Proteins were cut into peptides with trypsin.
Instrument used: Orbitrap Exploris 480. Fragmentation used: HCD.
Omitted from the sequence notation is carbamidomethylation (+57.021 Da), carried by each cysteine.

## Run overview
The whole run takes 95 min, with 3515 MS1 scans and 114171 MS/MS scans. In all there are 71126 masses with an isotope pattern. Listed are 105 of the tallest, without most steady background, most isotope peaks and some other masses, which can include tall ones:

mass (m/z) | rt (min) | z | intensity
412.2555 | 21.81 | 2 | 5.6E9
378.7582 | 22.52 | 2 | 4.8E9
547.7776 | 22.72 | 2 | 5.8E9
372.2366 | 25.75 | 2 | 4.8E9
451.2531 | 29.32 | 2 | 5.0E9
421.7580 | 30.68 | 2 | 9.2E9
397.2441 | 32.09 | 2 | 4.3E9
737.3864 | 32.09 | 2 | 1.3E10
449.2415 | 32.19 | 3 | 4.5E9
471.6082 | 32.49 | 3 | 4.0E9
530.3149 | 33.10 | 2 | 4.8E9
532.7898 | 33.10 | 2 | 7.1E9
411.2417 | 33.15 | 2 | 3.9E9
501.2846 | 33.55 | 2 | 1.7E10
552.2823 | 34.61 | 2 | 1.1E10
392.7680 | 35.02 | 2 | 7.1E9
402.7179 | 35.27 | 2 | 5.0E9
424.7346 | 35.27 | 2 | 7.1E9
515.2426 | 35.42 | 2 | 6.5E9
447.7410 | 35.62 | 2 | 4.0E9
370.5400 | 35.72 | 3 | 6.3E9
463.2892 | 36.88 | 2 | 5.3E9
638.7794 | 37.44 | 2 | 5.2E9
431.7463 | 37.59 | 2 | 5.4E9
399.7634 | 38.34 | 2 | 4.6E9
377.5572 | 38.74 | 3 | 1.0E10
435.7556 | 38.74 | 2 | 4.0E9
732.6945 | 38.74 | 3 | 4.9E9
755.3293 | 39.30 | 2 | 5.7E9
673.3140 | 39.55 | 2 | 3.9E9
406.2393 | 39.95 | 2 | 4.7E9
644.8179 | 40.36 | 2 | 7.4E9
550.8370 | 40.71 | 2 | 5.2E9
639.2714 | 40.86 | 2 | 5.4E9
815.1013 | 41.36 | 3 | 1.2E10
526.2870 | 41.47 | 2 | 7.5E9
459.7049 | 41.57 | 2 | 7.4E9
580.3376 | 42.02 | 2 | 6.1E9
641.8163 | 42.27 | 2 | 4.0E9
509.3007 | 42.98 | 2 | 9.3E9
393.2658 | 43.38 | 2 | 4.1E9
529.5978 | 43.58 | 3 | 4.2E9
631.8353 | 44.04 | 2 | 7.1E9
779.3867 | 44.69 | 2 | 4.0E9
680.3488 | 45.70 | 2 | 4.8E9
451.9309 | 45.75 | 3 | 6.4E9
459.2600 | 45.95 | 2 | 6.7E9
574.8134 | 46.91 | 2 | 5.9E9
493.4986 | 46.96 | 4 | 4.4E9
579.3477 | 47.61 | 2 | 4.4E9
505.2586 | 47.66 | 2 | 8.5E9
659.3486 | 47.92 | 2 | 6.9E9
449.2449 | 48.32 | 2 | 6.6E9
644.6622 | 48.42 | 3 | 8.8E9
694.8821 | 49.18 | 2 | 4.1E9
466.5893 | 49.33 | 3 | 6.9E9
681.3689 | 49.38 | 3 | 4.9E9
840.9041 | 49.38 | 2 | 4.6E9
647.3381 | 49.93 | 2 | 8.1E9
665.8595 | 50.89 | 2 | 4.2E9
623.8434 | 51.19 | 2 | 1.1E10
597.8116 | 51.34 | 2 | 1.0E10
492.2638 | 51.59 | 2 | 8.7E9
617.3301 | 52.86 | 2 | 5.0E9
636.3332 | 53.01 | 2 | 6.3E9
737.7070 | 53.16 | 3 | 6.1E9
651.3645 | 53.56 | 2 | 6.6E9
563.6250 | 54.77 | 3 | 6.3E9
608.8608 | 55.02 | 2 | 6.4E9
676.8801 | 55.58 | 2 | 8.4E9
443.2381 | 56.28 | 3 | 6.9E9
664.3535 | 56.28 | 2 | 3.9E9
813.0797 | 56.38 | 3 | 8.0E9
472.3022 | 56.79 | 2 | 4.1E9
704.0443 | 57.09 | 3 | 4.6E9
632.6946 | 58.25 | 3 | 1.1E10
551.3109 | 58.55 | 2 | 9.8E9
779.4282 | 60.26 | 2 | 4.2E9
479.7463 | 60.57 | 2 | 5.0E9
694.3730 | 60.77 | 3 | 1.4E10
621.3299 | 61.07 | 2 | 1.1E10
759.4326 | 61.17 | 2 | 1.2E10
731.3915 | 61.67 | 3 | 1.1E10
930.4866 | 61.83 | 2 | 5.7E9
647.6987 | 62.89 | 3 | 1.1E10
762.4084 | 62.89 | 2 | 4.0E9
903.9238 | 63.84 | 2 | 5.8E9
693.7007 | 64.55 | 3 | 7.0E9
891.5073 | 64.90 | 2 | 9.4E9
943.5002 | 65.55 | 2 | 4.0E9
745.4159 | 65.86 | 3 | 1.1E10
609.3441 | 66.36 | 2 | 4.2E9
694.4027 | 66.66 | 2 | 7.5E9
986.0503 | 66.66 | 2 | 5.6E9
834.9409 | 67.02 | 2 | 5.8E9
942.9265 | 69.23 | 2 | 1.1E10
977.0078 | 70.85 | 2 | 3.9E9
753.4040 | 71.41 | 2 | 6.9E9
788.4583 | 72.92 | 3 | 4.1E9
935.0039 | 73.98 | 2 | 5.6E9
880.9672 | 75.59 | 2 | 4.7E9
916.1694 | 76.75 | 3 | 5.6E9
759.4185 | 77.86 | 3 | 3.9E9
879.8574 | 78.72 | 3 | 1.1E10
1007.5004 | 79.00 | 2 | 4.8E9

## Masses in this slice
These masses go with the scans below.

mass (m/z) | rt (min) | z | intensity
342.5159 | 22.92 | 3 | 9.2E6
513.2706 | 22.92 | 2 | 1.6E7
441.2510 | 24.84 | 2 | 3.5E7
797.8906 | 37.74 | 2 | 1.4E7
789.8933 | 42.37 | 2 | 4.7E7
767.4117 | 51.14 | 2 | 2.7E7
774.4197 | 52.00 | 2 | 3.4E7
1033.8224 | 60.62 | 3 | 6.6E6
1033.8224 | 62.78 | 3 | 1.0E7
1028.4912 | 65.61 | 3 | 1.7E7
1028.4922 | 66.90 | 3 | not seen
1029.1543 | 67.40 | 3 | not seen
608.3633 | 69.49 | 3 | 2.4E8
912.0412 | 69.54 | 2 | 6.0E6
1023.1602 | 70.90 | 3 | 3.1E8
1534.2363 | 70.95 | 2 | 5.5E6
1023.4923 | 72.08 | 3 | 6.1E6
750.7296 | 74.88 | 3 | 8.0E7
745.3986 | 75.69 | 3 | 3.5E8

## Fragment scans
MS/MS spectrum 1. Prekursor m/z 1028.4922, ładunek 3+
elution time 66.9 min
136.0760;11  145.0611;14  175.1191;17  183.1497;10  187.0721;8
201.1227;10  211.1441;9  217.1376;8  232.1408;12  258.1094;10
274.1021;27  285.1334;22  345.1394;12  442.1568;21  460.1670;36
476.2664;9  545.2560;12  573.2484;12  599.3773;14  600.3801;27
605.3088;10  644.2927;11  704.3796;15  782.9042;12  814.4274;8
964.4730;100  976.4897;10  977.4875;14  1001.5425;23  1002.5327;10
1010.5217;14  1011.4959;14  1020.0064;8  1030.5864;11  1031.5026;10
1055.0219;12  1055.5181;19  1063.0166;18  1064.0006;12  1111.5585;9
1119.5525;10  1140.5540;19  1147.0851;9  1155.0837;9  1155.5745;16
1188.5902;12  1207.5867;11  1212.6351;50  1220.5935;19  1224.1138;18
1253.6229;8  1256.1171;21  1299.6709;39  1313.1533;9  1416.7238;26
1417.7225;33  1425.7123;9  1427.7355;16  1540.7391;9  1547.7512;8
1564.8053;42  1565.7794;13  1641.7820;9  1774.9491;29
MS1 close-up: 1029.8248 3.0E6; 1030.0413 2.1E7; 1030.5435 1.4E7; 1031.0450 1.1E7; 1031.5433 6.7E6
Annotated peaks:
145.0611,b2
175.1191,y1
187.0721,GE internal
201.1227,TV internal
232.1408,y2
258.1094,EQ internal
274.1021,b3
345.1394,b4
442.1568,b5-H2O
460.1670,b5
476.2664,y4
545.2560,a6
573.2484,b6
605.3088,y5
644.2927,b7
704.3796,y6
782.9042,y14^2+
1001.5425,y9
1055.0219,y19^2+
1055.5181,y19^2+ iso1
1111.5585,y20^2+
1147.0851,y21^2+
1188.5902,y22-CH4SO^2+
1212.6351,y11
1220.5935,y22^2+
1224.1138,y23-CH4SO^2+
1256.1171,y23^2+
1299.6709,y12
1427.7355,y13
1547.7512,y14-NH3
1564.8053,y14
Potential peptides:
* SGEADIAM[+15.9949]AIGVEQMHQSPNPTVVEMIGR, leaning, 65%
* SGEADIAMAIGVEQM[+15.9949]HQSPNPTVVEMIGR, doubtful, 35%
The peaks do not settle the modification site.

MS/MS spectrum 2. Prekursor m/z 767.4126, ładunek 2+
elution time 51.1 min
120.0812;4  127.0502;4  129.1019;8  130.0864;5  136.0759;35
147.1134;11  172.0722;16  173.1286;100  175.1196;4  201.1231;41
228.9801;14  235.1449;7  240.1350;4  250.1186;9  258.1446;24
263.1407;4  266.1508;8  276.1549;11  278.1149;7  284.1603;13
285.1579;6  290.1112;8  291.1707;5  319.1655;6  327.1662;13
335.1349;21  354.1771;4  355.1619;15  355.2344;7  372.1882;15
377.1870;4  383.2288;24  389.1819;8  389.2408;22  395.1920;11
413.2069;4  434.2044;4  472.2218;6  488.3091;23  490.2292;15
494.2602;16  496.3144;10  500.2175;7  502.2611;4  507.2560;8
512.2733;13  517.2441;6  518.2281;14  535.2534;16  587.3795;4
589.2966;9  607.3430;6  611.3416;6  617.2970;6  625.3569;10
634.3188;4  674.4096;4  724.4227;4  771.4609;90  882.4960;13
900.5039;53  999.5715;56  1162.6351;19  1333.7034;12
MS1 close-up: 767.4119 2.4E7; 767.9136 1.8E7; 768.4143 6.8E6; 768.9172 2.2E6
Annotated peaks:
129.1019,y1-H2O
130.0864,y1-NH3
136.0759,Y immonium
147.1134,y1
172.0722,GN internal
173.1286,a2
201.1231,b2
235.1449,YV-CO internal
240.1350,b3-H2O
250.1186,NY-CO internal
258.1446,b3
263.1407,YV internal
266.1508,PSV-H2O internal
276.1549,y2
278.1149,NY internal
284.1603,PSV internal
285.1579,LGN internal
335.1349,GNY internal
354.1771,b4-H2O
355.1619,b4-NH3
372.1882,b4
383.2288,PSVV internal
389.2408,y3
434.2044,GNYV internal
488.3091,y4
496.3144,PSVVI internal
507.2560,a5
517.2441,b5-H2O
518.2281,b5-NH3
535.2534,b5
587.3795,y5
617.2970,b6-NH3
625.3569,PSVVIE internal
634.3188,b6
674.4096,y6
771.4609,y7
882.4960,y8-H2O
900.5039,y8
999.5715,y9
1162.6351,y10
1333.7034,y12
Potential peptides:
* SLGNYVEPSVVIEK, confident, 99%

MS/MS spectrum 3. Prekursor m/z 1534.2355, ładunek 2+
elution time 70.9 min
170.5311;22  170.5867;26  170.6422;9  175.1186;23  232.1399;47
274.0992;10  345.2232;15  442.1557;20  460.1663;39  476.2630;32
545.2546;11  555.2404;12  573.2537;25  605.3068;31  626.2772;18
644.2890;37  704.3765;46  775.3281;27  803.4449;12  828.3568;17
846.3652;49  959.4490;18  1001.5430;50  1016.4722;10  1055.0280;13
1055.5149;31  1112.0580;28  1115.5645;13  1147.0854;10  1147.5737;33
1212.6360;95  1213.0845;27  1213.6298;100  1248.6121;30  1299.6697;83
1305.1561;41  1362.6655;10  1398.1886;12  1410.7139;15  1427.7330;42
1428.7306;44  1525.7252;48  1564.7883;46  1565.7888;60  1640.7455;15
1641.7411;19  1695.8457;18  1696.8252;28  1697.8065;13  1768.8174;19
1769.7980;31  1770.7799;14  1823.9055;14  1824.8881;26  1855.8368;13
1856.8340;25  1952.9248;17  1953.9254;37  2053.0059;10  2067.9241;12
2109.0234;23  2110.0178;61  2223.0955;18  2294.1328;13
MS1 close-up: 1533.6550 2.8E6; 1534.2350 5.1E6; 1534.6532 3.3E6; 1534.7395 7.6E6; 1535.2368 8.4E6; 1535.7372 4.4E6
Annotated peaks:
175.1186,y1
232.1399,y2
274.0992,b3
345.2232,y3
442.1557,b5-H2O
460.1663,b5
476.2630,y4
545.2546,a6
555.2404,b6-H2O
573.2537,b6
605.3068,y5
626.2772,b7-H2O
644.2890,b7
704.3765,y6
775.3281,b8
803.4449,y7
828.3568,b9-H2O
846.3652,b9
959.4490,b10
1001.5430,y9
1016.4722,b11
1147.0854,y21^2+
1212.6360,y11
1213.6298,y11 iso1
1299.6697,y12
1410.7139,y13-NH3
1427.7330,y13
1428.7306,y13 iso1
1525.7252,prec-NH3^2+
1564.7883,y14
1565.7888,y14 iso1
1640.7455,b16
1641.7411,b16 iso1
1695.8457,y15
1768.8174,b17
1823.9055,y16
1855.8368,b18
1856.8340,b18 iso1
1952.9248,y17
1953.9254,y17 iso1
2109.0234,y19
Potential peptides:
* SGEADIAMAIGVEQMHQSPNPTVVEMIGR, confident, 99%

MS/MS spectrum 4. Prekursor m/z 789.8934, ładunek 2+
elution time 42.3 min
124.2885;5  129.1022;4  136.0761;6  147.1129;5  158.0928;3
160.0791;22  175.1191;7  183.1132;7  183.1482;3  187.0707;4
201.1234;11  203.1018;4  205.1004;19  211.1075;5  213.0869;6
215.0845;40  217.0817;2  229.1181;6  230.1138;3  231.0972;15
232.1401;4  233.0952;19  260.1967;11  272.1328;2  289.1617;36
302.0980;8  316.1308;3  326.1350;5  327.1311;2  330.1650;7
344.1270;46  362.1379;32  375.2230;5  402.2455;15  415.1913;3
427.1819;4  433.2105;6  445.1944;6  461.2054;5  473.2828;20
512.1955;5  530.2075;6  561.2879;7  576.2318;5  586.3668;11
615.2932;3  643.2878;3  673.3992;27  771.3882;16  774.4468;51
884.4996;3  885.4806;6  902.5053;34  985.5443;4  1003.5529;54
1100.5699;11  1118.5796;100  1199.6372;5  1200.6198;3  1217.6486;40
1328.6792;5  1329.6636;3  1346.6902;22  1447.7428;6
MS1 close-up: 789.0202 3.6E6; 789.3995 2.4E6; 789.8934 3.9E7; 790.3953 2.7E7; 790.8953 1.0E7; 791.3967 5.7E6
Annotated peaks:
158.0928,y1-NH3
175.1191,y1
183.1132,SL-H2O internal
201.1234,SL internal
203.1018,TE-CO internal
205.1004,a2
211.1075,EV-H2O internal
213.0869,TE-H2O internal
215.0845,b2-H2O
217.0817,DT internal
229.1181,EV internal
230.1138,TQ internal
231.0972,TE internal
232.1401,y2
233.0952,b2
272.1328,y3-NH3
289.1617,y3
330.1650,TEV internal
344.1270,b3-H2O
362.1379,b3
402.2455,y4
433.2105,a4
445.1944,TEVD internal
461.2054,b4
473.2828,y5
576.2318,b5
586.3668,y6
673.3992,y7
774.4468,y8
884.4996,y9-H2O
885.4806,y9-NH3
902.5053,y9
985.5443,y10-H2O
1003.5529,y10
1100.5699,y11-H2O
1118.5796,y11
1199.6372,y12-H2O
1200.6198,y12-NH3
1217.6486,y12
1328.6792,y13-H2O
1329.6636,y13-NH3
1346.6902,y13
1447.7428,y14
Potential peptides:
* MTEVDTQTSLAIGGR, confident, 99%

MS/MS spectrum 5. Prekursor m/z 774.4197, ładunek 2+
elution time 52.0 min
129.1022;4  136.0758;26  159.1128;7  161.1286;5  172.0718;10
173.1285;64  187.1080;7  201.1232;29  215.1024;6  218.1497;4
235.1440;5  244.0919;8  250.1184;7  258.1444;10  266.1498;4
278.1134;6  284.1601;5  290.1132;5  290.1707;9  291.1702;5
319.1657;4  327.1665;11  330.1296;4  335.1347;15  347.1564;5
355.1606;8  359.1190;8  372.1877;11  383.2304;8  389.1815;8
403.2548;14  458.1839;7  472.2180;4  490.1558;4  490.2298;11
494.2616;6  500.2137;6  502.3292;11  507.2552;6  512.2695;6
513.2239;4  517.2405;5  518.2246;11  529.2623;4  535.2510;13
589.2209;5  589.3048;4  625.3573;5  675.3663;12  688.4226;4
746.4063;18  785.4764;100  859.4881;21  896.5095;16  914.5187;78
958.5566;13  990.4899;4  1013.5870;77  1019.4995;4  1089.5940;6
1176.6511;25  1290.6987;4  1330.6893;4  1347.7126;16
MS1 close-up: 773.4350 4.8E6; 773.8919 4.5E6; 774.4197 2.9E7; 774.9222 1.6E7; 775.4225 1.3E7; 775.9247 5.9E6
Relative to scan 2, the neutral mass is about 14.01 Da heavier. Shared peaks include scan 2's b2, b3, b4 and b5. Shifted by that mass: that scan's y2 to 290.1707, y3 to 403.2548, y6 to 688.4226, y7 to 785.4764, y8 to 914.5187.
Annotated peaks:
129.1022,y1-H2O
136.0758,Y immonium
159.1128,SV-CO internal
172.0718,GN internal
173.1285,a2
187.1080,SV internal
201.1232,b2
250.1184,NY-CO internal
258.1444,b3
266.1498,PSV-H2O internal
278.1134,NY internal
284.1601,PSV internal
290.1707,y2
335.1347,GNY internal
355.1606,b4-NH3
372.1877,b4
383.2304,PSVV internal
403.2548,y3
507.2552,a5
517.2405,b5-H2O
518.2246,b5-NH3
535.2510,b5
688.4226,y6
785.4764,y7
896.5095,y8-H2O
914.5187,y8
1013.5870,y9
1176.6511,y10
1290.6987,y11
1330.6893,y12-NH3
1347.7126,y12
Potential peptides:
* SLGNYVEPSVVIE[+14.0157]K, tentative, 55%
* SLGNYVEPSVVIEK[+14.0157], doubtful, 35%
The peaks do not settle the modification site.

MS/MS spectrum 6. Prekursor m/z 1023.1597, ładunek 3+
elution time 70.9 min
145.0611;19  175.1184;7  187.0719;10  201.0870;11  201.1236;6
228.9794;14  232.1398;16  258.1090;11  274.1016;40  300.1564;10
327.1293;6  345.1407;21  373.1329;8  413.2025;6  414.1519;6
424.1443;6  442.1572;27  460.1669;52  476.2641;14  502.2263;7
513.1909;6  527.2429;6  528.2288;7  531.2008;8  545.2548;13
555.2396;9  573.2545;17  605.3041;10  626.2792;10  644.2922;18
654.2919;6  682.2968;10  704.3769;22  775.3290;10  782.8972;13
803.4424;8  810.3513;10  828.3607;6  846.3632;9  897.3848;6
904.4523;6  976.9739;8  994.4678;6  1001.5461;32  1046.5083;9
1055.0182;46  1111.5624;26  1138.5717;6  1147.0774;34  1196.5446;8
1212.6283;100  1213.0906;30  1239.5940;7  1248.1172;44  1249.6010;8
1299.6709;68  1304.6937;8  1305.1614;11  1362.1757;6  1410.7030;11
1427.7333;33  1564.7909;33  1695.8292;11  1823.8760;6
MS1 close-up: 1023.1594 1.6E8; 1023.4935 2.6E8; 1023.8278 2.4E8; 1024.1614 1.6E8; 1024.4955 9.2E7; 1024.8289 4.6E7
The same neutral mass as scan 3, at another charge and at about the same time. Shared peaks include scan 3's y9, y11, y12, y13, y14, y15, y16 and y21^2+.
Annotated peaks:
145.0611,b2
175.1184,y1
187.0719,GE internal
201.0870,EA internal
201.1236,TV internal
232.1398,y2
258.1090,EQ internal
274.1016,b3
300.1564,ADI internal
327.1293,b4-H2O
345.1407,b4
373.1329,GEAD internal
442.1572,b5-H2O
460.1669,b5
476.2641,y4
545.2548,a6
555.2396,b6-H2O
573.2545,b6
605.3041,y5
626.2792,b7-H2O
644.2922,b7
704.3769,y6
775.3290,b8
782.8972,y14^2+
803.4424,y7
828.3607,b9-H2O
846.3632,b9
976.9739,y17^2+
1001.5461,y9
1046.5083,y19-NH3^2+
1055.0182,y19^2+
1111.5624,y20^2+
1138.5717,y21-NH3^2+
1147.0774,y21^2+
1212.6283,y11
1239.5940,y23-NH3^2+
1248.1172,y23^2+
1299.6709,y12
1362.1757,y25^2+
1410.7030,y13-NH3
1427.7333,y13
1564.7909,y14
1695.8292,y15
1823.8760,y16
Potential peptides:
* SGEADIAMAIGVEQMHQSPNPTVVEMIGR, confident, 99%

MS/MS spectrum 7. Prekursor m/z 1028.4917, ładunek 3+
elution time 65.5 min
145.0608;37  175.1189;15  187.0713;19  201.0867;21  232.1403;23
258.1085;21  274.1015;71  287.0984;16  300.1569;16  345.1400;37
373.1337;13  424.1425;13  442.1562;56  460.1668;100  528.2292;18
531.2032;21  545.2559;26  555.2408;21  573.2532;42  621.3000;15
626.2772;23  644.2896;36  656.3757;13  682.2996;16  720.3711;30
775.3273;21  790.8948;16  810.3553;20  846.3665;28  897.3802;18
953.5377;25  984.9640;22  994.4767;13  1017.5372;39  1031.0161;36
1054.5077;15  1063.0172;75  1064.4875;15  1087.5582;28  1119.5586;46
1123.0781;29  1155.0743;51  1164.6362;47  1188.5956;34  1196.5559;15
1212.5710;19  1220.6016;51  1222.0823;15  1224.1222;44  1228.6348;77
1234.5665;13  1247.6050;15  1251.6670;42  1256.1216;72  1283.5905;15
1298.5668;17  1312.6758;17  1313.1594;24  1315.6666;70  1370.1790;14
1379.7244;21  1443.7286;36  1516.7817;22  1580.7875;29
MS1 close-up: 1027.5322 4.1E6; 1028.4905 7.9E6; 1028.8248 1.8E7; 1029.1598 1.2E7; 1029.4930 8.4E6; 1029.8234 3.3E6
Against scan 6, this peptide measures about 16.00 Da heavier. Shared peaks include that scan's b4, b5, b6, b7, b8, b9, y1 and y2. Shifted by that mass: that scan's y5 to 621.3000, y6 to 720.3711, y9 to 1017.5372, y11 to 1228.6348, y12 to 1315.6666.
Annotated peaks:
145.0608,b2
175.1189,y1
187.0713,GE internal
201.0867,EA internal
232.1403,y2
258.1085,EQ internal
274.1015,b3
300.1569,ADI internal
345.1400,b4
373.1337,GEAD internal
442.1562,b5-H2O
460.1668,b5
545.2559,a6
555.2408,b6-H2O
573.2532,b6
621.3000,y5
626.2772,b7-H2O
644.2896,b7
656.3757,y6-CH4SO
720.3711,y6
775.3273,b8
790.8948,y14^2+
846.3665,b9
953.5377,y9-CH4SO
984.9640,y17^2+
1017.5372,y9
1031.0161,y19-CH4SO^2+
1054.5077,y19-NH3^2+
1063.0172,y19^2+
1087.5582,y20-CH4SO^2+
1119.5586,y20^2+
1123.0781,y21-CH4SO^2+
1155.0743,y21^2+
1164.6362,y11-CH4SO
1188.5956,y22-CH4SO^2+
1220.6016,y22^2+
1228.6348,y11
1247.6050,y23-NH3^2+
1251.6670,y12-CH4SO
1256.1216,y23^2+
1315.6666,y12
1370.1790,y25^2+
1379.7244,y13-CH4SO
1443.7286,y13
1516.7817,y14-CH4SO
1580.7875,y14
Potential peptides:
* SGEADIAMAIGVEQMHQSPNPTVVEM[+15.9949]IGR, confident, 99%

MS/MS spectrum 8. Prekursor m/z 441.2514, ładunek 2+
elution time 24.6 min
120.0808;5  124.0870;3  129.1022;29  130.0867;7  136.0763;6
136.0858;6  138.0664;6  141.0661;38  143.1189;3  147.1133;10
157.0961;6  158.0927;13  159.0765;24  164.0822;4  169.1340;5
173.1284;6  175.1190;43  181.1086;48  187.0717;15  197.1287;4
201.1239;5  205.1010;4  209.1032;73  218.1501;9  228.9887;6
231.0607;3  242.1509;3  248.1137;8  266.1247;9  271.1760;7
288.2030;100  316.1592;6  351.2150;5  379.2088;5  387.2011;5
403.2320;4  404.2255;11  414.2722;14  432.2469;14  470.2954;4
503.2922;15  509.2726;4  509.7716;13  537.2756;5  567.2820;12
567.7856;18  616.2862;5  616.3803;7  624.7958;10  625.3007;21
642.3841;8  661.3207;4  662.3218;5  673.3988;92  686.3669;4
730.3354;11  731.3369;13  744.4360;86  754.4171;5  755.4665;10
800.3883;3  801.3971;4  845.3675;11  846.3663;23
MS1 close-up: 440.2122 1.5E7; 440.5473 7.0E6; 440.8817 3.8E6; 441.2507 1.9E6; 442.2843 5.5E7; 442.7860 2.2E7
Annotated peaks:
141.0661,TG-H2O internal
158.0927,y1-NH3
159.0765,TG internal
175.1190,y1
181.1086,a2
209.1032,b2
242.1509,AGL internal
248.1137,b3-H2O
266.1247,b3
316.1592,y3-NH3
351.2150,a4
379.2088,b4
387.2011,y4-NH3
404.2255,y4
432.2469,prec-H2O^2+
503.2922,y5
616.3803,y6
673.3988,y7
744.4360,y8
Potential peptides:
* HAGLVATGR, confident, 99%

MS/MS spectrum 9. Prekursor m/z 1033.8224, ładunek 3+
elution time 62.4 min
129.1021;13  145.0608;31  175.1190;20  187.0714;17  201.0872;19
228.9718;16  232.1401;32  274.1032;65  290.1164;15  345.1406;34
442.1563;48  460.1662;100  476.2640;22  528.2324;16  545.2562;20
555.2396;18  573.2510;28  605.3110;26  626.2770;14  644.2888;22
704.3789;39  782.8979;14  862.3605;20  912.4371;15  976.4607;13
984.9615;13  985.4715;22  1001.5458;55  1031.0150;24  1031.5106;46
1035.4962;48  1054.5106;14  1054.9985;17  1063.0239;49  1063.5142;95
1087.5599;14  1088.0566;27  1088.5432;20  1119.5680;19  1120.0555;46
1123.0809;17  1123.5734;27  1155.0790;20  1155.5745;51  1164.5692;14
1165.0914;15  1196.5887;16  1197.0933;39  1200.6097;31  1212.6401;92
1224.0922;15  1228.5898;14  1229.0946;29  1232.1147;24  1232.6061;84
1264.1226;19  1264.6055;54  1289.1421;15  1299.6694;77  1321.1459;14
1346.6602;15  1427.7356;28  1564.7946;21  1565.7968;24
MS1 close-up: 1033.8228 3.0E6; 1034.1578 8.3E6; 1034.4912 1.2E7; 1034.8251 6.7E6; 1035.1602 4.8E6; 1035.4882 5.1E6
Compared with scan 7, this peptide measures about 15.99 Da heavier. Shared peaks include that scan's b5, b6, b7, y1, y2, y17^2+, y19^2+ and y21^2+. Shifted by that mass, divided by the ion's charge: scan 7's b9 to 862.3605, y22^2+ to 1228.5898, y23^2+ to 1264.1226.
Annotated peaks:
145.0608,b2
175.1190,y1
187.0714,GE internal
201.0872,EA internal
232.1401,y2
274.1032,b3
290.1164,AM[+15.9949]A internal
345.1406,b4
442.1563,b5-H2O
460.1662,b5
476.2640,y4
545.2562,a6
555.2396,b6-H2O
573.2510,b6
605.3110,y5
626.2770,b7-H2O
644.2888,b7
704.3789,y6
782.8979,y14^2+
862.3605,b9
976.4607,y17-NH3^2+
984.9615,y17^2+
985.4715,y17^2+ iso1
1001.5458,y9
1031.0150,y19-CH4SO^2+
1031.5106,y19-CH4SO^2+ iso1
1054.5106,y19-NH3^2+
1063.0239,y19^2+
1123.0809,y21-CH4SO^2+
1123.5734,y21-CH4SO^2+ iso1
1155.0790,y21^2+
1155.5745,y21^2+ iso1
1196.5887,y22-CH4SO^2+
1197.0933,y22-CH4SO^2+ iso1
1212.6401,y11
1228.5898,y22^2+
1229.0946,y22^2+ iso1
1232.1147,y23-CH4SO^2+
1264.1226,y23^2+
1299.6694,y12
1427.7356,y13
1564.7946,y14
1565.7968,y14 iso1
Potential peptides:
* SGEADIAM[+15.9949]AIGVEQM[+15.9949]HQSPNPTVVEMIGR, confident, 99%

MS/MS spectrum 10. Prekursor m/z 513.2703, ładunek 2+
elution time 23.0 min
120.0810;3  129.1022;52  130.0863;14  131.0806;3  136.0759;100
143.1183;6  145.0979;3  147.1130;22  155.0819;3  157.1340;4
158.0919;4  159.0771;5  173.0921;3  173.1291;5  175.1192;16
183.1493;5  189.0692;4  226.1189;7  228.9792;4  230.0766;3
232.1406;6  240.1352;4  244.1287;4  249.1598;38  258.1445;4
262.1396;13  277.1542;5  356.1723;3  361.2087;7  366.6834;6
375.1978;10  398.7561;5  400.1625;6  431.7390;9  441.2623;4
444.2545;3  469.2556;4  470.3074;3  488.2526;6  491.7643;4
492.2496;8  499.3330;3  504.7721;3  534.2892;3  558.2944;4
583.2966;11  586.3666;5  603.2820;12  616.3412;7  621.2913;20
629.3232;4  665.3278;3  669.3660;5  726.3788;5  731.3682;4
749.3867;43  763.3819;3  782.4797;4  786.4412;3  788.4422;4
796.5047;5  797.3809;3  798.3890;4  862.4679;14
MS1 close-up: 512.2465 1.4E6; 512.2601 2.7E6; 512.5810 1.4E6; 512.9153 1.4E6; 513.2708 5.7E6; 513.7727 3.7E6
Annotated peaks:
129.1022,y1-H2O
130.0863,y1-NH3
136.0759,Y immonium
147.1130,y1
240.1352,KE-H2O internal
244.1287,y2-H2O
249.1598,a2
258.1445,KE internal
262.1396,y2
277.1542,b2
361.2087,y3
366.6834,y6-NH3^2+
375.1978,y6^2+
431.7390,y7^2+
488.2526,KEMV internal
492.2496,y4
534.2892,b4
603.2820,y5-H2O
621.2913,y5
665.3278,b5
731.3682,y6-H2O
749.3867,y6
862.4679,y7
Potential peptides:
* YLKEMVDK, confident, 99%

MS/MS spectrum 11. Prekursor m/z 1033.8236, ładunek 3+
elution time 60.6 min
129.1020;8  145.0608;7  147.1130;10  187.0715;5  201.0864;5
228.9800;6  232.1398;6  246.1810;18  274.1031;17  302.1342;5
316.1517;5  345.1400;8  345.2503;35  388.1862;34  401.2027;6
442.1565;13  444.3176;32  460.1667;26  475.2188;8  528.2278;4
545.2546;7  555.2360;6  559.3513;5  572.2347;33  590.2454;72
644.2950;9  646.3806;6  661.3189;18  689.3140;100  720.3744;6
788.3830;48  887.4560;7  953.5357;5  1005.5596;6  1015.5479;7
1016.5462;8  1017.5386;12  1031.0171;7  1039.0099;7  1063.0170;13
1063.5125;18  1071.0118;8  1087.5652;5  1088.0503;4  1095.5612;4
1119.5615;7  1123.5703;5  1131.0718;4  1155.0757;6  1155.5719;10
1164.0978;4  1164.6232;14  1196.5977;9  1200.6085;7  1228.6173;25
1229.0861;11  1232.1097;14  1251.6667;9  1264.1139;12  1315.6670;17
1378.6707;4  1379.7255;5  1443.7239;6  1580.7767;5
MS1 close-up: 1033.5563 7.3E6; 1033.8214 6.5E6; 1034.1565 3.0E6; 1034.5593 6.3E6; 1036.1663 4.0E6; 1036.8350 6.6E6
The same precursor as scan 9, but 2 min earlier. A modification may sit on another residue here, which would move the fragments between the two sites. Shared peaks include that scan's b3, b4, b5, b7, y2, y19^2+, y21^2+ and y23^2+.
Annotated peaks:
145.0608,b2
232.1398,y2
274.1031,b3
345.1400,b4
442.1565,b5-H2O
460.1667,b5
475.2188,VVEM[+15.9949] internal
555.2360,b6-H2O
644.2950,b7
720.3744,y6
953.5357,y9-CH4SO
1017.5386,y9
1031.0171,y19-CH4SO^2+
1063.0170,y19^2+
1063.5125,y19^2+ iso1
1119.5615,y20^2+
1155.0757,y21^2+
1155.5719,y21^2+ iso1
1228.6173,y11
1232.1097,y23-CH4SO^2+
1251.6667,y12-CH4SO
1264.1139,y23^2+
1315.6670,y12
1379.7255,y13-CH4SO
1443.7239,y13
1580.7767,y14
Potential peptides:
* SGEADIAM[+15.9949]AIGVEQMHQSPNPTVVEM[+15.9949]IGR, confident, 98%

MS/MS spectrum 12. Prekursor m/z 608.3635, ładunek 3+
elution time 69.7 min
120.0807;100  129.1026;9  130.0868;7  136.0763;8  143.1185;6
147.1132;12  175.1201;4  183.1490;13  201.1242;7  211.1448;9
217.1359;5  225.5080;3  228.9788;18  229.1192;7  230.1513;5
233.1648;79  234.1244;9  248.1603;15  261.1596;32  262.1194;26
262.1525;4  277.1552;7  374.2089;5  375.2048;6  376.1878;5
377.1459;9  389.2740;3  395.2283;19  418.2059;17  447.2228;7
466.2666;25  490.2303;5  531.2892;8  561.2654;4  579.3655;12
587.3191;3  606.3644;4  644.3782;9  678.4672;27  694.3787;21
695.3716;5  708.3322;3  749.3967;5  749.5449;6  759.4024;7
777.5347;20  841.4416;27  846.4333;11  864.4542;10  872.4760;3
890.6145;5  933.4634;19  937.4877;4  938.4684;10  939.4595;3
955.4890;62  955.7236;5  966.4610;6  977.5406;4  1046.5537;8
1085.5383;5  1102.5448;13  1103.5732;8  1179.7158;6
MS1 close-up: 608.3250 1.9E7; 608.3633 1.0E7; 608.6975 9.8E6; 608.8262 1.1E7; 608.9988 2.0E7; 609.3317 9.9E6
Annotated peaks:
175.1201,y1
389.2740,b7^2+
418.2059,y4
531.2892,y5
644.3782,y6
678.4672,b6
749.5449,a7
759.4024,y7
777.5347,b7
846.4333,y8
890.6145,b8
933.4634,y9
1046.5537,y10
1179.7158,b11
Potential peptides:
* LRPLVVVLSSDLLGGER, confident, 99%

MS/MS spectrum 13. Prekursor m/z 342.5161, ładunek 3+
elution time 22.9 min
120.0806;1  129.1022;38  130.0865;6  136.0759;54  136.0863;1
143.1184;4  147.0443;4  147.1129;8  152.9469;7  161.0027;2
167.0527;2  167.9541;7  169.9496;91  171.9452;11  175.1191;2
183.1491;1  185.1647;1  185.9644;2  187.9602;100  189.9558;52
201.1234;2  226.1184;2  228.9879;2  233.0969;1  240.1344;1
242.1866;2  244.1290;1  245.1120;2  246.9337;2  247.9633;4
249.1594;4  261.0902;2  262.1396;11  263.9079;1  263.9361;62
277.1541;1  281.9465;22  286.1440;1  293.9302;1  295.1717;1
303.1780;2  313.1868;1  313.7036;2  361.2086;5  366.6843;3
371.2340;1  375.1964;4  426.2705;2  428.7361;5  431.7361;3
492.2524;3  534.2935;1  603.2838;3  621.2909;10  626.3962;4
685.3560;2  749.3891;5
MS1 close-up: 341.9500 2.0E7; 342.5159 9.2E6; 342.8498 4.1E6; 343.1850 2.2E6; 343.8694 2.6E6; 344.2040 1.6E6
The same neutral mass as scan 10, at another charge and at about the same time. Recurring here: scan 10's y1, y2, y3, y4, y5, y6, y6^2+ and y7^2+.
Annotated peaks:
129.1022,y1-H2O
130.0865,y1-NH3
136.0759,Y immonium
147.1129,y1
244.1290,y2-H2O
245.1120,y2-NH3
249.1594,a2
262.1396,y2
277.1541,b2
361.2086,y3
366.6843,y6-NH3^2+
375.1964,y6^2+
431.7361,y7^2+
492.2524,y4
534.2935,b4
603.2838,y5-H2O
621.2909,y5
749.3891,y6
Potential peptides:
* YLKEMVDK, confident, 99%

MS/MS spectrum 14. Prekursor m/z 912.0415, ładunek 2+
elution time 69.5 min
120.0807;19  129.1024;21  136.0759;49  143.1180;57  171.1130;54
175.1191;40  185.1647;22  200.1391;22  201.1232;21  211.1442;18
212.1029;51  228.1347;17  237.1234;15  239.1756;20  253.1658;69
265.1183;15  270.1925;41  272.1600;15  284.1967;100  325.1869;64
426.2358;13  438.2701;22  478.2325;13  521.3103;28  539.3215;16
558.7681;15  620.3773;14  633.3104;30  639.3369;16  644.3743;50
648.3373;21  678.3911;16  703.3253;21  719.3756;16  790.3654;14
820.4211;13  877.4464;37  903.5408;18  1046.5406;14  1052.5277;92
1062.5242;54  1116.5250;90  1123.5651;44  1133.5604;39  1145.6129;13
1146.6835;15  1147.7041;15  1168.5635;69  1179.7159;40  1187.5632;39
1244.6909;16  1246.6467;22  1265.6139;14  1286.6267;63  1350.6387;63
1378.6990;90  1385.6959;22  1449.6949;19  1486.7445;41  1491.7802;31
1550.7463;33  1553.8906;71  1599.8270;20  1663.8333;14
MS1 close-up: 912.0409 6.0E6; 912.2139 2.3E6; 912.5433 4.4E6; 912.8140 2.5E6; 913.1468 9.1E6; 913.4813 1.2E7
The same neutral mass as scan 12, in a different charge state and at about the same time. The peaks in common include that scan's b11, y1, y6 and y10.
Annotated peaks:
175.1191,y1
253.1658,b2-NH3
270.1925,b2
644.3743,y6
903.5408,prec-NH3^2+
1046.5406,y10
1145.6129,y11
1179.7159,b11
1244.6909,y12
1553.8906,y15
Potential peptides:
* LRPLVVVLSSDLLGGER, fairly confident, 90%

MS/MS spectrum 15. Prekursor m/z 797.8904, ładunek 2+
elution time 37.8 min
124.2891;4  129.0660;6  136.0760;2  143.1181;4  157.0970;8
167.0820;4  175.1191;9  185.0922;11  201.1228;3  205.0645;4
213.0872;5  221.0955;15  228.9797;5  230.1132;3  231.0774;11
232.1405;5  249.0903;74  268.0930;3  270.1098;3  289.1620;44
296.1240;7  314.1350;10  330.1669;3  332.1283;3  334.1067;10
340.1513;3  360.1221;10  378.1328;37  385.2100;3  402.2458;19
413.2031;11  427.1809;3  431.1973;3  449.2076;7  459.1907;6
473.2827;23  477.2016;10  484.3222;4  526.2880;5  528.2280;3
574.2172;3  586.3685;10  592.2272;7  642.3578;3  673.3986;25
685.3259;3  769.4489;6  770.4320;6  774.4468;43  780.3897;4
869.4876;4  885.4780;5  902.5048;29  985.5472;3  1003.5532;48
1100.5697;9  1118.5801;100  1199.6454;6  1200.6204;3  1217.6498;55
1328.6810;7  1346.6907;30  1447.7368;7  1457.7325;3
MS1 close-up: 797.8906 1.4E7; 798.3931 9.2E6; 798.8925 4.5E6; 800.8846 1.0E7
Relative to scan 4, the neutral mass is about 15.99 Da heavier. Shared peaks include scan 4's y7, y8, y9, y10, y11, y12, y13 and y14. Shifted by that mass: scan 4's b2 to 249.0903, b3 to 378.1328, b4 to 477.2016, b5 to 592.2272.
Annotated peaks:
175.1191,y1
185.0922,b2-CH4SO
201.1228,SL internal
221.0955,a2
230.1132,TQ internal
231.0774,b2-H2O
232.1405,y2
249.0903,b2
289.1620,y3
314.1350,b3-CH4SO
330.1669,TEV internal
360.1221,b3-H2O
378.1328,b3
402.2458,y4
413.2031,b4-CH4SO
449.2076,a4
459.1907,b4-H2O
473.2827,y5
477.2016,b4
528.2280,b5-CH4SO
574.2172,b5-H2O
586.3685,y6
592.2272,b5
673.3986,y7
774.4468,y8
885.4780,y9-NH3
902.5048,y9
985.5472,y10-H2O
1003.5532,y10
1100.5697,y11-H2O
1118.5801,y11
1199.6454,y12-H2O
1200.6204,y12-NH3
1217.6498,y12
1328.6810,y13-H2O
1346.6907,y13
1447.7368,y14
Potential peptides:
* M[+15.9949]TEVDTQTSLAIGGR, confident, 99%

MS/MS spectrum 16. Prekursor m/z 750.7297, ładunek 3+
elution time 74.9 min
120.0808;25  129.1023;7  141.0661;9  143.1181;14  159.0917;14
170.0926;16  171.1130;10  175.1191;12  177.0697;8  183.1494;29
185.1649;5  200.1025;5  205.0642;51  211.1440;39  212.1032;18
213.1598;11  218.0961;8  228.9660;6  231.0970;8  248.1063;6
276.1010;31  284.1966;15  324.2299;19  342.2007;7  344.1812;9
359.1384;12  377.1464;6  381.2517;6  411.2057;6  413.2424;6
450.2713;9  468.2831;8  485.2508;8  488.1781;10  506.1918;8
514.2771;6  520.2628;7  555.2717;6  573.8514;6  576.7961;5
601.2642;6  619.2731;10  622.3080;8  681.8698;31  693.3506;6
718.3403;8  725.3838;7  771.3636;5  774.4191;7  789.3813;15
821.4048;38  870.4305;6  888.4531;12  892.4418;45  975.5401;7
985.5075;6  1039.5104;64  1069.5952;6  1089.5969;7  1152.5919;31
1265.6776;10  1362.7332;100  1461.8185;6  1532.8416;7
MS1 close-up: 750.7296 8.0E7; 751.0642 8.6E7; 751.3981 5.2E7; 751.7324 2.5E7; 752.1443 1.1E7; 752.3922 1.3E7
Annotated peaks:
120.0808,F immonium
141.0661,b2-CH4SO
143.1181,VA-CO internal
171.1130,VA internal
175.1191,y1
177.0697,a2
183.1494,PL-CO internal
185.1649,IV-CO internal
200.1025,AAG internal
205.0642,b2
211.1440,PL internal
212.1032,b3-CH4SO
213.1598,IV internal
231.0970,TE internal
248.1063,a3
276.1010,b3
284.1966,IVA internal
324.2299,PLL internal
342.2007,EIV internal
344.1812,TEI internal
359.1384,b4-H2O
377.1464,b4
381.2517,AVPL internal
411.2057,y7^2+
413.2424,EIVA internal
485.2508,y3
488.1781,b5-H2O
506.1918,b5
520.2628,y9^2+
576.7961,y10^2+
601.2642,b6-H2O
619.2731,b6
622.3080,y4
681.8698,y12^2+
693.3506,y5
718.3403,b7
725.3838,b8-CH4SO
771.3636,b8-H2O
789.3813,b8
821.4048,y7
870.4305,b9-H2O
888.4531,b9
892.4418,y8
985.5075,b10
1039.5104,y9
1152.5919,y10
1265.6776,y11
1362.7332,y12
1532.8416,y14
Potential peptides:
* M[+15.9949]GATEIVAVPLLFAAGAHFYR, confident, 99%

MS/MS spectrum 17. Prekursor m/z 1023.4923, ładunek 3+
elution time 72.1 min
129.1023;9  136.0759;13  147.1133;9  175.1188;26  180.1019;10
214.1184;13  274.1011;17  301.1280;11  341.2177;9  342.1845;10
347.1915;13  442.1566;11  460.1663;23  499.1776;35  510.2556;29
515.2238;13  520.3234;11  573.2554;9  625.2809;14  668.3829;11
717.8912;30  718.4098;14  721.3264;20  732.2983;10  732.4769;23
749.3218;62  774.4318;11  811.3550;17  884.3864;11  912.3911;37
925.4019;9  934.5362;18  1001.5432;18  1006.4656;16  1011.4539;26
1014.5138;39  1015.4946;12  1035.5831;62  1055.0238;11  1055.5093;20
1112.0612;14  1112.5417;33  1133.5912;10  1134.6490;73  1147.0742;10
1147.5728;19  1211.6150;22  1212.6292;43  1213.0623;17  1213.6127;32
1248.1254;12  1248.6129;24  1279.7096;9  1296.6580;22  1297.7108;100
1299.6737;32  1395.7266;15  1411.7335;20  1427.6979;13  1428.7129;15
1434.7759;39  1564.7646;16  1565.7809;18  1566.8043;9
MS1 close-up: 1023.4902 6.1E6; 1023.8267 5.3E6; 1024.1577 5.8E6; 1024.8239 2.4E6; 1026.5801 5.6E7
Against scan 6, the neutral mass is about 1.00 Da heavier. Recurring here: that scan's b3, b5, b6, y1, y9, y11 and y12. Moved by the same mass, divided by the ion's charge: scan 6's y13 to 1428.7129, y14 to 1565.7809, y19^2+ to 1055.5093, y20^2+ to 1112.0612, y21^2+ to 1147.5728.
Annotated peaks:
175.1188,y1
274.1011,b3
341.2177,AIGV internal
442.1566,b5-H2O
460.1663,b5
573.2554,b6
1001.5432,y9
1055.5093,y19^2+
1112.0612,y20^2+
1147.5728,y21^2+
1212.6292,y11
1248.6129,y23^2+
1296.6580,y24-NH3^2+
1299.6737,y12
1428.7129,y13
1565.7809,y14
Potential peptides:
* SGEADIAMAIGVEQMHQ[+0.9840]SPNPTVVEMIGR, fairly confident, 85%
* anything else, doubtful, 15%

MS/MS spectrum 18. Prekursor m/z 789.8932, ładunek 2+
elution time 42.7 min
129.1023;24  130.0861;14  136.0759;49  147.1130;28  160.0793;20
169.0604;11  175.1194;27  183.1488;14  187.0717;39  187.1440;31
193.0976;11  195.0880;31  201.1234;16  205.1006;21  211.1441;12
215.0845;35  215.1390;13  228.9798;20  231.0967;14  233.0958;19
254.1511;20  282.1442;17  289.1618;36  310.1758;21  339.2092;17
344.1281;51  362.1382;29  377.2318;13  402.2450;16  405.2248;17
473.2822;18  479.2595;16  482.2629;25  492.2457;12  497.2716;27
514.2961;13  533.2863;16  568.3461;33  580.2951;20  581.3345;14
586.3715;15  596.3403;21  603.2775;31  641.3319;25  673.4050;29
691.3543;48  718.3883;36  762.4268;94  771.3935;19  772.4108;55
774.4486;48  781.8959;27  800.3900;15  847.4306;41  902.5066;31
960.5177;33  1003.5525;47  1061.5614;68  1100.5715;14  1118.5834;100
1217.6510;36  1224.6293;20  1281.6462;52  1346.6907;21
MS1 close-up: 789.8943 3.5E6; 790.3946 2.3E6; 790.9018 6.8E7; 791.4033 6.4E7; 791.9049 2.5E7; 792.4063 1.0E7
The same precursor as scan 4 and at about the same time. Shared peaks include scan 4's y6, y7, y8, y9, y10, y11, y12 and y13.
Annotated peaks:
175.1194,y1
205.1006,a2
215.0845,b2-H2O
233.0958,b2
289.1618,y3
344.1281,b3-H2O
362.1382,b3
402.2450,y4
473.2822,y5
586.3715,y6
673.4050,y7
774.4486,y8
902.5066,y9
1003.5525,y10
1100.5715,y11-H2O
1118.5834,y11
1217.6510,y12
1346.6907,y13
Potential peptides:
* MTEVDTQTSLAIGGR, confident, 99%

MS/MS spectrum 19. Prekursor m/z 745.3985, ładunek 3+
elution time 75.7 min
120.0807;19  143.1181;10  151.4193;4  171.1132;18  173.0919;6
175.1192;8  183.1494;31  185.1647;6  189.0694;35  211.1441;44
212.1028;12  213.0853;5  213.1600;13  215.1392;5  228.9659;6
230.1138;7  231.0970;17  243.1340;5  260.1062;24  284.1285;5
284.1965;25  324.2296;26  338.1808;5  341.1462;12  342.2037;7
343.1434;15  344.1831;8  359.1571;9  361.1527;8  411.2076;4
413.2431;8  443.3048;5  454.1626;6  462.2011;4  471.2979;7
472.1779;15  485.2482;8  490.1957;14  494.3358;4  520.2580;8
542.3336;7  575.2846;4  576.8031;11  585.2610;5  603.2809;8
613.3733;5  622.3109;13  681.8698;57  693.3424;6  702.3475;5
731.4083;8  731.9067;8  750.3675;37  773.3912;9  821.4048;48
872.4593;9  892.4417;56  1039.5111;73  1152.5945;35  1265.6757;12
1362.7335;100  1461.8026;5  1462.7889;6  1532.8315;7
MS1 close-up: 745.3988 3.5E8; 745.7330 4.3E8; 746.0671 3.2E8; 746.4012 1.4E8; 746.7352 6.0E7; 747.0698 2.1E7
Relative to scan 16, the neutral mass is about 15.99 Da lighter. The peaks in common include that scan's y9, y9^2+, y10, y10^2+, y11, y12, y12^2+ and y14. Shifted by that mass: scan 16's b2 to 189.0694, b3 to 260.1062, b4 to 361.1527, b5 to 490.1957, b6 to 603.2809.
Annotated peaks:
120.0807,F immonium
143.1181,VA-CO internal
171.1132,VA internal
173.0919,AT internal
175.1192,y1
183.1494,PL-CO internal
185.1647,IV-CO internal
189.0694,b2
211.1441,PL internal
212.1028,GAT-H2O internal
213.0853,TE-H2O internal
213.1600,IV internal
215.1392,EI-CO internal
230.1138,GAT internal
231.0970,TE internal
243.1340,EI internal
260.1062,b3
284.1965,IVA internal
324.2296,PLL internal
338.1808,y2
342.2037,EIV internal
343.1434,b4-H2O
344.1831,TEI internal
359.1571,GATE internal
361.1527,b4
411.2076,y7^2+
462.2011,a5
471.2979,PLLF internal
485.2482,y3
490.1957,b5
520.2580,y9^2+
542.3336,PLLFA internal
575.2846,a6
576.8031,y10^2+
603.2809,b6
613.3733,PLLFAA internal
622.3109,y4
681.8698,y12^2+
693.3424,y5
702.3475,b7
731.4083,y13^2+
731.9067,y13^2+ iso1
750.3675,y6
773.3912,b8
821.4048,y7
872.4593,b9
892.4417,y8
1039.5111,y9
1152.5945,y10
1265.6757,y11
1362.7335,y12
1461.8026,y13
1532.8315,y14
Potential peptides:
* MGATEIVAVPLLFAAGAHFYR, confident, 99%

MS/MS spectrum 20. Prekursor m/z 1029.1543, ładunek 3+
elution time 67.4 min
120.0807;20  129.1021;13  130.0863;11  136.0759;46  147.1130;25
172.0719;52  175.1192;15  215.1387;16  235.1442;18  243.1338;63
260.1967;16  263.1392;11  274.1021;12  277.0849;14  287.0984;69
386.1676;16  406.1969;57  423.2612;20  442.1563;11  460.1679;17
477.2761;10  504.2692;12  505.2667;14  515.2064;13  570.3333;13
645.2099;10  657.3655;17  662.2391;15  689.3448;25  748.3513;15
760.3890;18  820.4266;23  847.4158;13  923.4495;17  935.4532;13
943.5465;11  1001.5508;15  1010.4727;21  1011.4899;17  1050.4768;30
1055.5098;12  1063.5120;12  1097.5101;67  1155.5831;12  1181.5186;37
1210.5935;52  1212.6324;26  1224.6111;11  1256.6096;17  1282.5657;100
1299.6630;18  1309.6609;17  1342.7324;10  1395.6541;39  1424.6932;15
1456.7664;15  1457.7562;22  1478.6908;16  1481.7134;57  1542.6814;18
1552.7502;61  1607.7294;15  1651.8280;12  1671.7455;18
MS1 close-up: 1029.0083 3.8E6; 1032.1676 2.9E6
Annotated peaks:
175.1192,y1
274.1021,b3
442.1563,b5-H2O
460.1679,b5
1001.5508,y9
1063.5120,y19^2+
1097.5101,b12-H2O
1155.5831,y21^2+
1212.6324,y11
1224.6111,y23-CH4SO^2+
1256.6096,y23^2+
1299.6630,y12
Potential peptides:
* SGEADIAMAIGVEQM[+15.9949]HQ[+0.9840]SPNPTVVEMIGR isolated at M+1, doubtful, 35%
* SGEADIAMAIGVEQ[+0.9840]M[+15.9949]HQSPNPTVVEMIGR isolated at M+1, doubtful, 25%
* anything else, tentative, 40%

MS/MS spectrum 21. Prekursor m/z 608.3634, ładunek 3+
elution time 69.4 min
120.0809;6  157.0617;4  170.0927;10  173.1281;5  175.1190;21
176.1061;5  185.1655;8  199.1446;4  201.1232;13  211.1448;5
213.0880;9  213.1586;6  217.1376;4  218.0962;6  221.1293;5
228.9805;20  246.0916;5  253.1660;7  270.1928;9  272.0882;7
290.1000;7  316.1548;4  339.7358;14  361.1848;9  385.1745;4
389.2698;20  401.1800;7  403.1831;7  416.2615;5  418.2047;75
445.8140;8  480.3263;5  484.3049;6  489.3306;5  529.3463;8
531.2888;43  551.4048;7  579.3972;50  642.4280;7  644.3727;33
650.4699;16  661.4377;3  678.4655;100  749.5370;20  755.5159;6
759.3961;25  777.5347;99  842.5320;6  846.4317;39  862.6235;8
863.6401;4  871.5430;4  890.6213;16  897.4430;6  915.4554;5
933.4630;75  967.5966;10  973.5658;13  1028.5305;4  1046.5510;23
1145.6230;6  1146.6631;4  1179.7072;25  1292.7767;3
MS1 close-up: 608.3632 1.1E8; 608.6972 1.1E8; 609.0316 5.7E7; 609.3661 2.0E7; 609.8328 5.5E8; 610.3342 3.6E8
Same neutral mass as scan 14, at another charge and at about the same time. The peaks in common include scan 14's b2, b11, y1, y6, y10 and y11.
Annotated peaks:
173.1281,LS-CO internal
175.1190,y1
185.1655,LV-CO internal
199.1446,VV internal
201.1232,LS internal
211.1448,PL internal
213.1586,LV internal
253.1660,b2-NH3
270.1928,b2
272.0882,SSD-H2O internal
290.1000,SSD internal
339.7358,b6^2+
361.1848,y3
389.2698,b7^2+
401.1800,y4-NH3
403.1831,LSSD internal
418.2047,y4
445.8140,b8^2+
480.3263,b4
489.3306,b9^2+
531.2888,y5
551.4048,a5
579.3972,b5
644.3727,y6
650.4699,a6
661.4377,b6-NH3
678.4655,b6
749.5370,a7
759.3961,y7
777.5347,b7
846.4317,y8
862.6235,a8
890.6213,b8
915.4554,y9-H2O
933.4630,y9
1028.5305,y10-H2O
1046.5510,y10
1145.6230,y11
1179.7072,b11
1292.7767,b12
Potential peptides:
* LRPLVVVLSSDLLGGER, confident, 99%

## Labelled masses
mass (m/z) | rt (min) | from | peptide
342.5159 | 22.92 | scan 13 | YLKEMVDK
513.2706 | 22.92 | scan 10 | YLKEMVDK
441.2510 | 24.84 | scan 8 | HAGLVATGR
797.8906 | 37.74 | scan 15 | M[+15.9949]TEVDTQTSLAIGGR
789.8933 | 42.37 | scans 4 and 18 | MTEVDTQTSLAIGGR
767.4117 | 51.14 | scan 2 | SLGNYVEPSVVIEK
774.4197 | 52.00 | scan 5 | SLGNYVEPSVVIE[+14.0157]K (site uncertain)
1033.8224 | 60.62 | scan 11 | SGEADIAM[+15.9949]AIGVEQMHQSPNPTVVEM[+15.9949]IGR
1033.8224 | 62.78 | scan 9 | SGEADIAM[+15.9949]AIGVEQM[+15.9949]HQSPNPTVVEMIGR
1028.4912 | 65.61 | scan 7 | SGEADIAMAIGVEQMHQSPNPTVVEM[+15.9949]IGR
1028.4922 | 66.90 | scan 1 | SGEADIAM[+15.9949]AIGVEQMHQSPNPTVVEMIGR (site uncertain)
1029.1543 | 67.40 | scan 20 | SGEADIAMAIGVEQM[+15.9949]HQ[+0.9840]SPNPTVVEMIGR isolated at M+1 (only a guess)
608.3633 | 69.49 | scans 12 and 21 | LRPLVVVLSSDLLGGER
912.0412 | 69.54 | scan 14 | LRPLVVVLSSDLLGGER
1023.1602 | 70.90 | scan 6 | SGEADIAMAIGVEQMHQSPNPTVVEMIGR
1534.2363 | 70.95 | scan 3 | SGEADIAMAIGVEQMHQSPNPTVVEMIGR
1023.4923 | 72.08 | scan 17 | SGEADIAMAIGVEQMHQ[+0.9840]SPNPTVVEMIGR
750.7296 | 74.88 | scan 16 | M[+15.9949]GATEIVAVPLLFAAGAHFYR
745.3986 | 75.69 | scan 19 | MGATEIVAVPLLFAAGAHFYR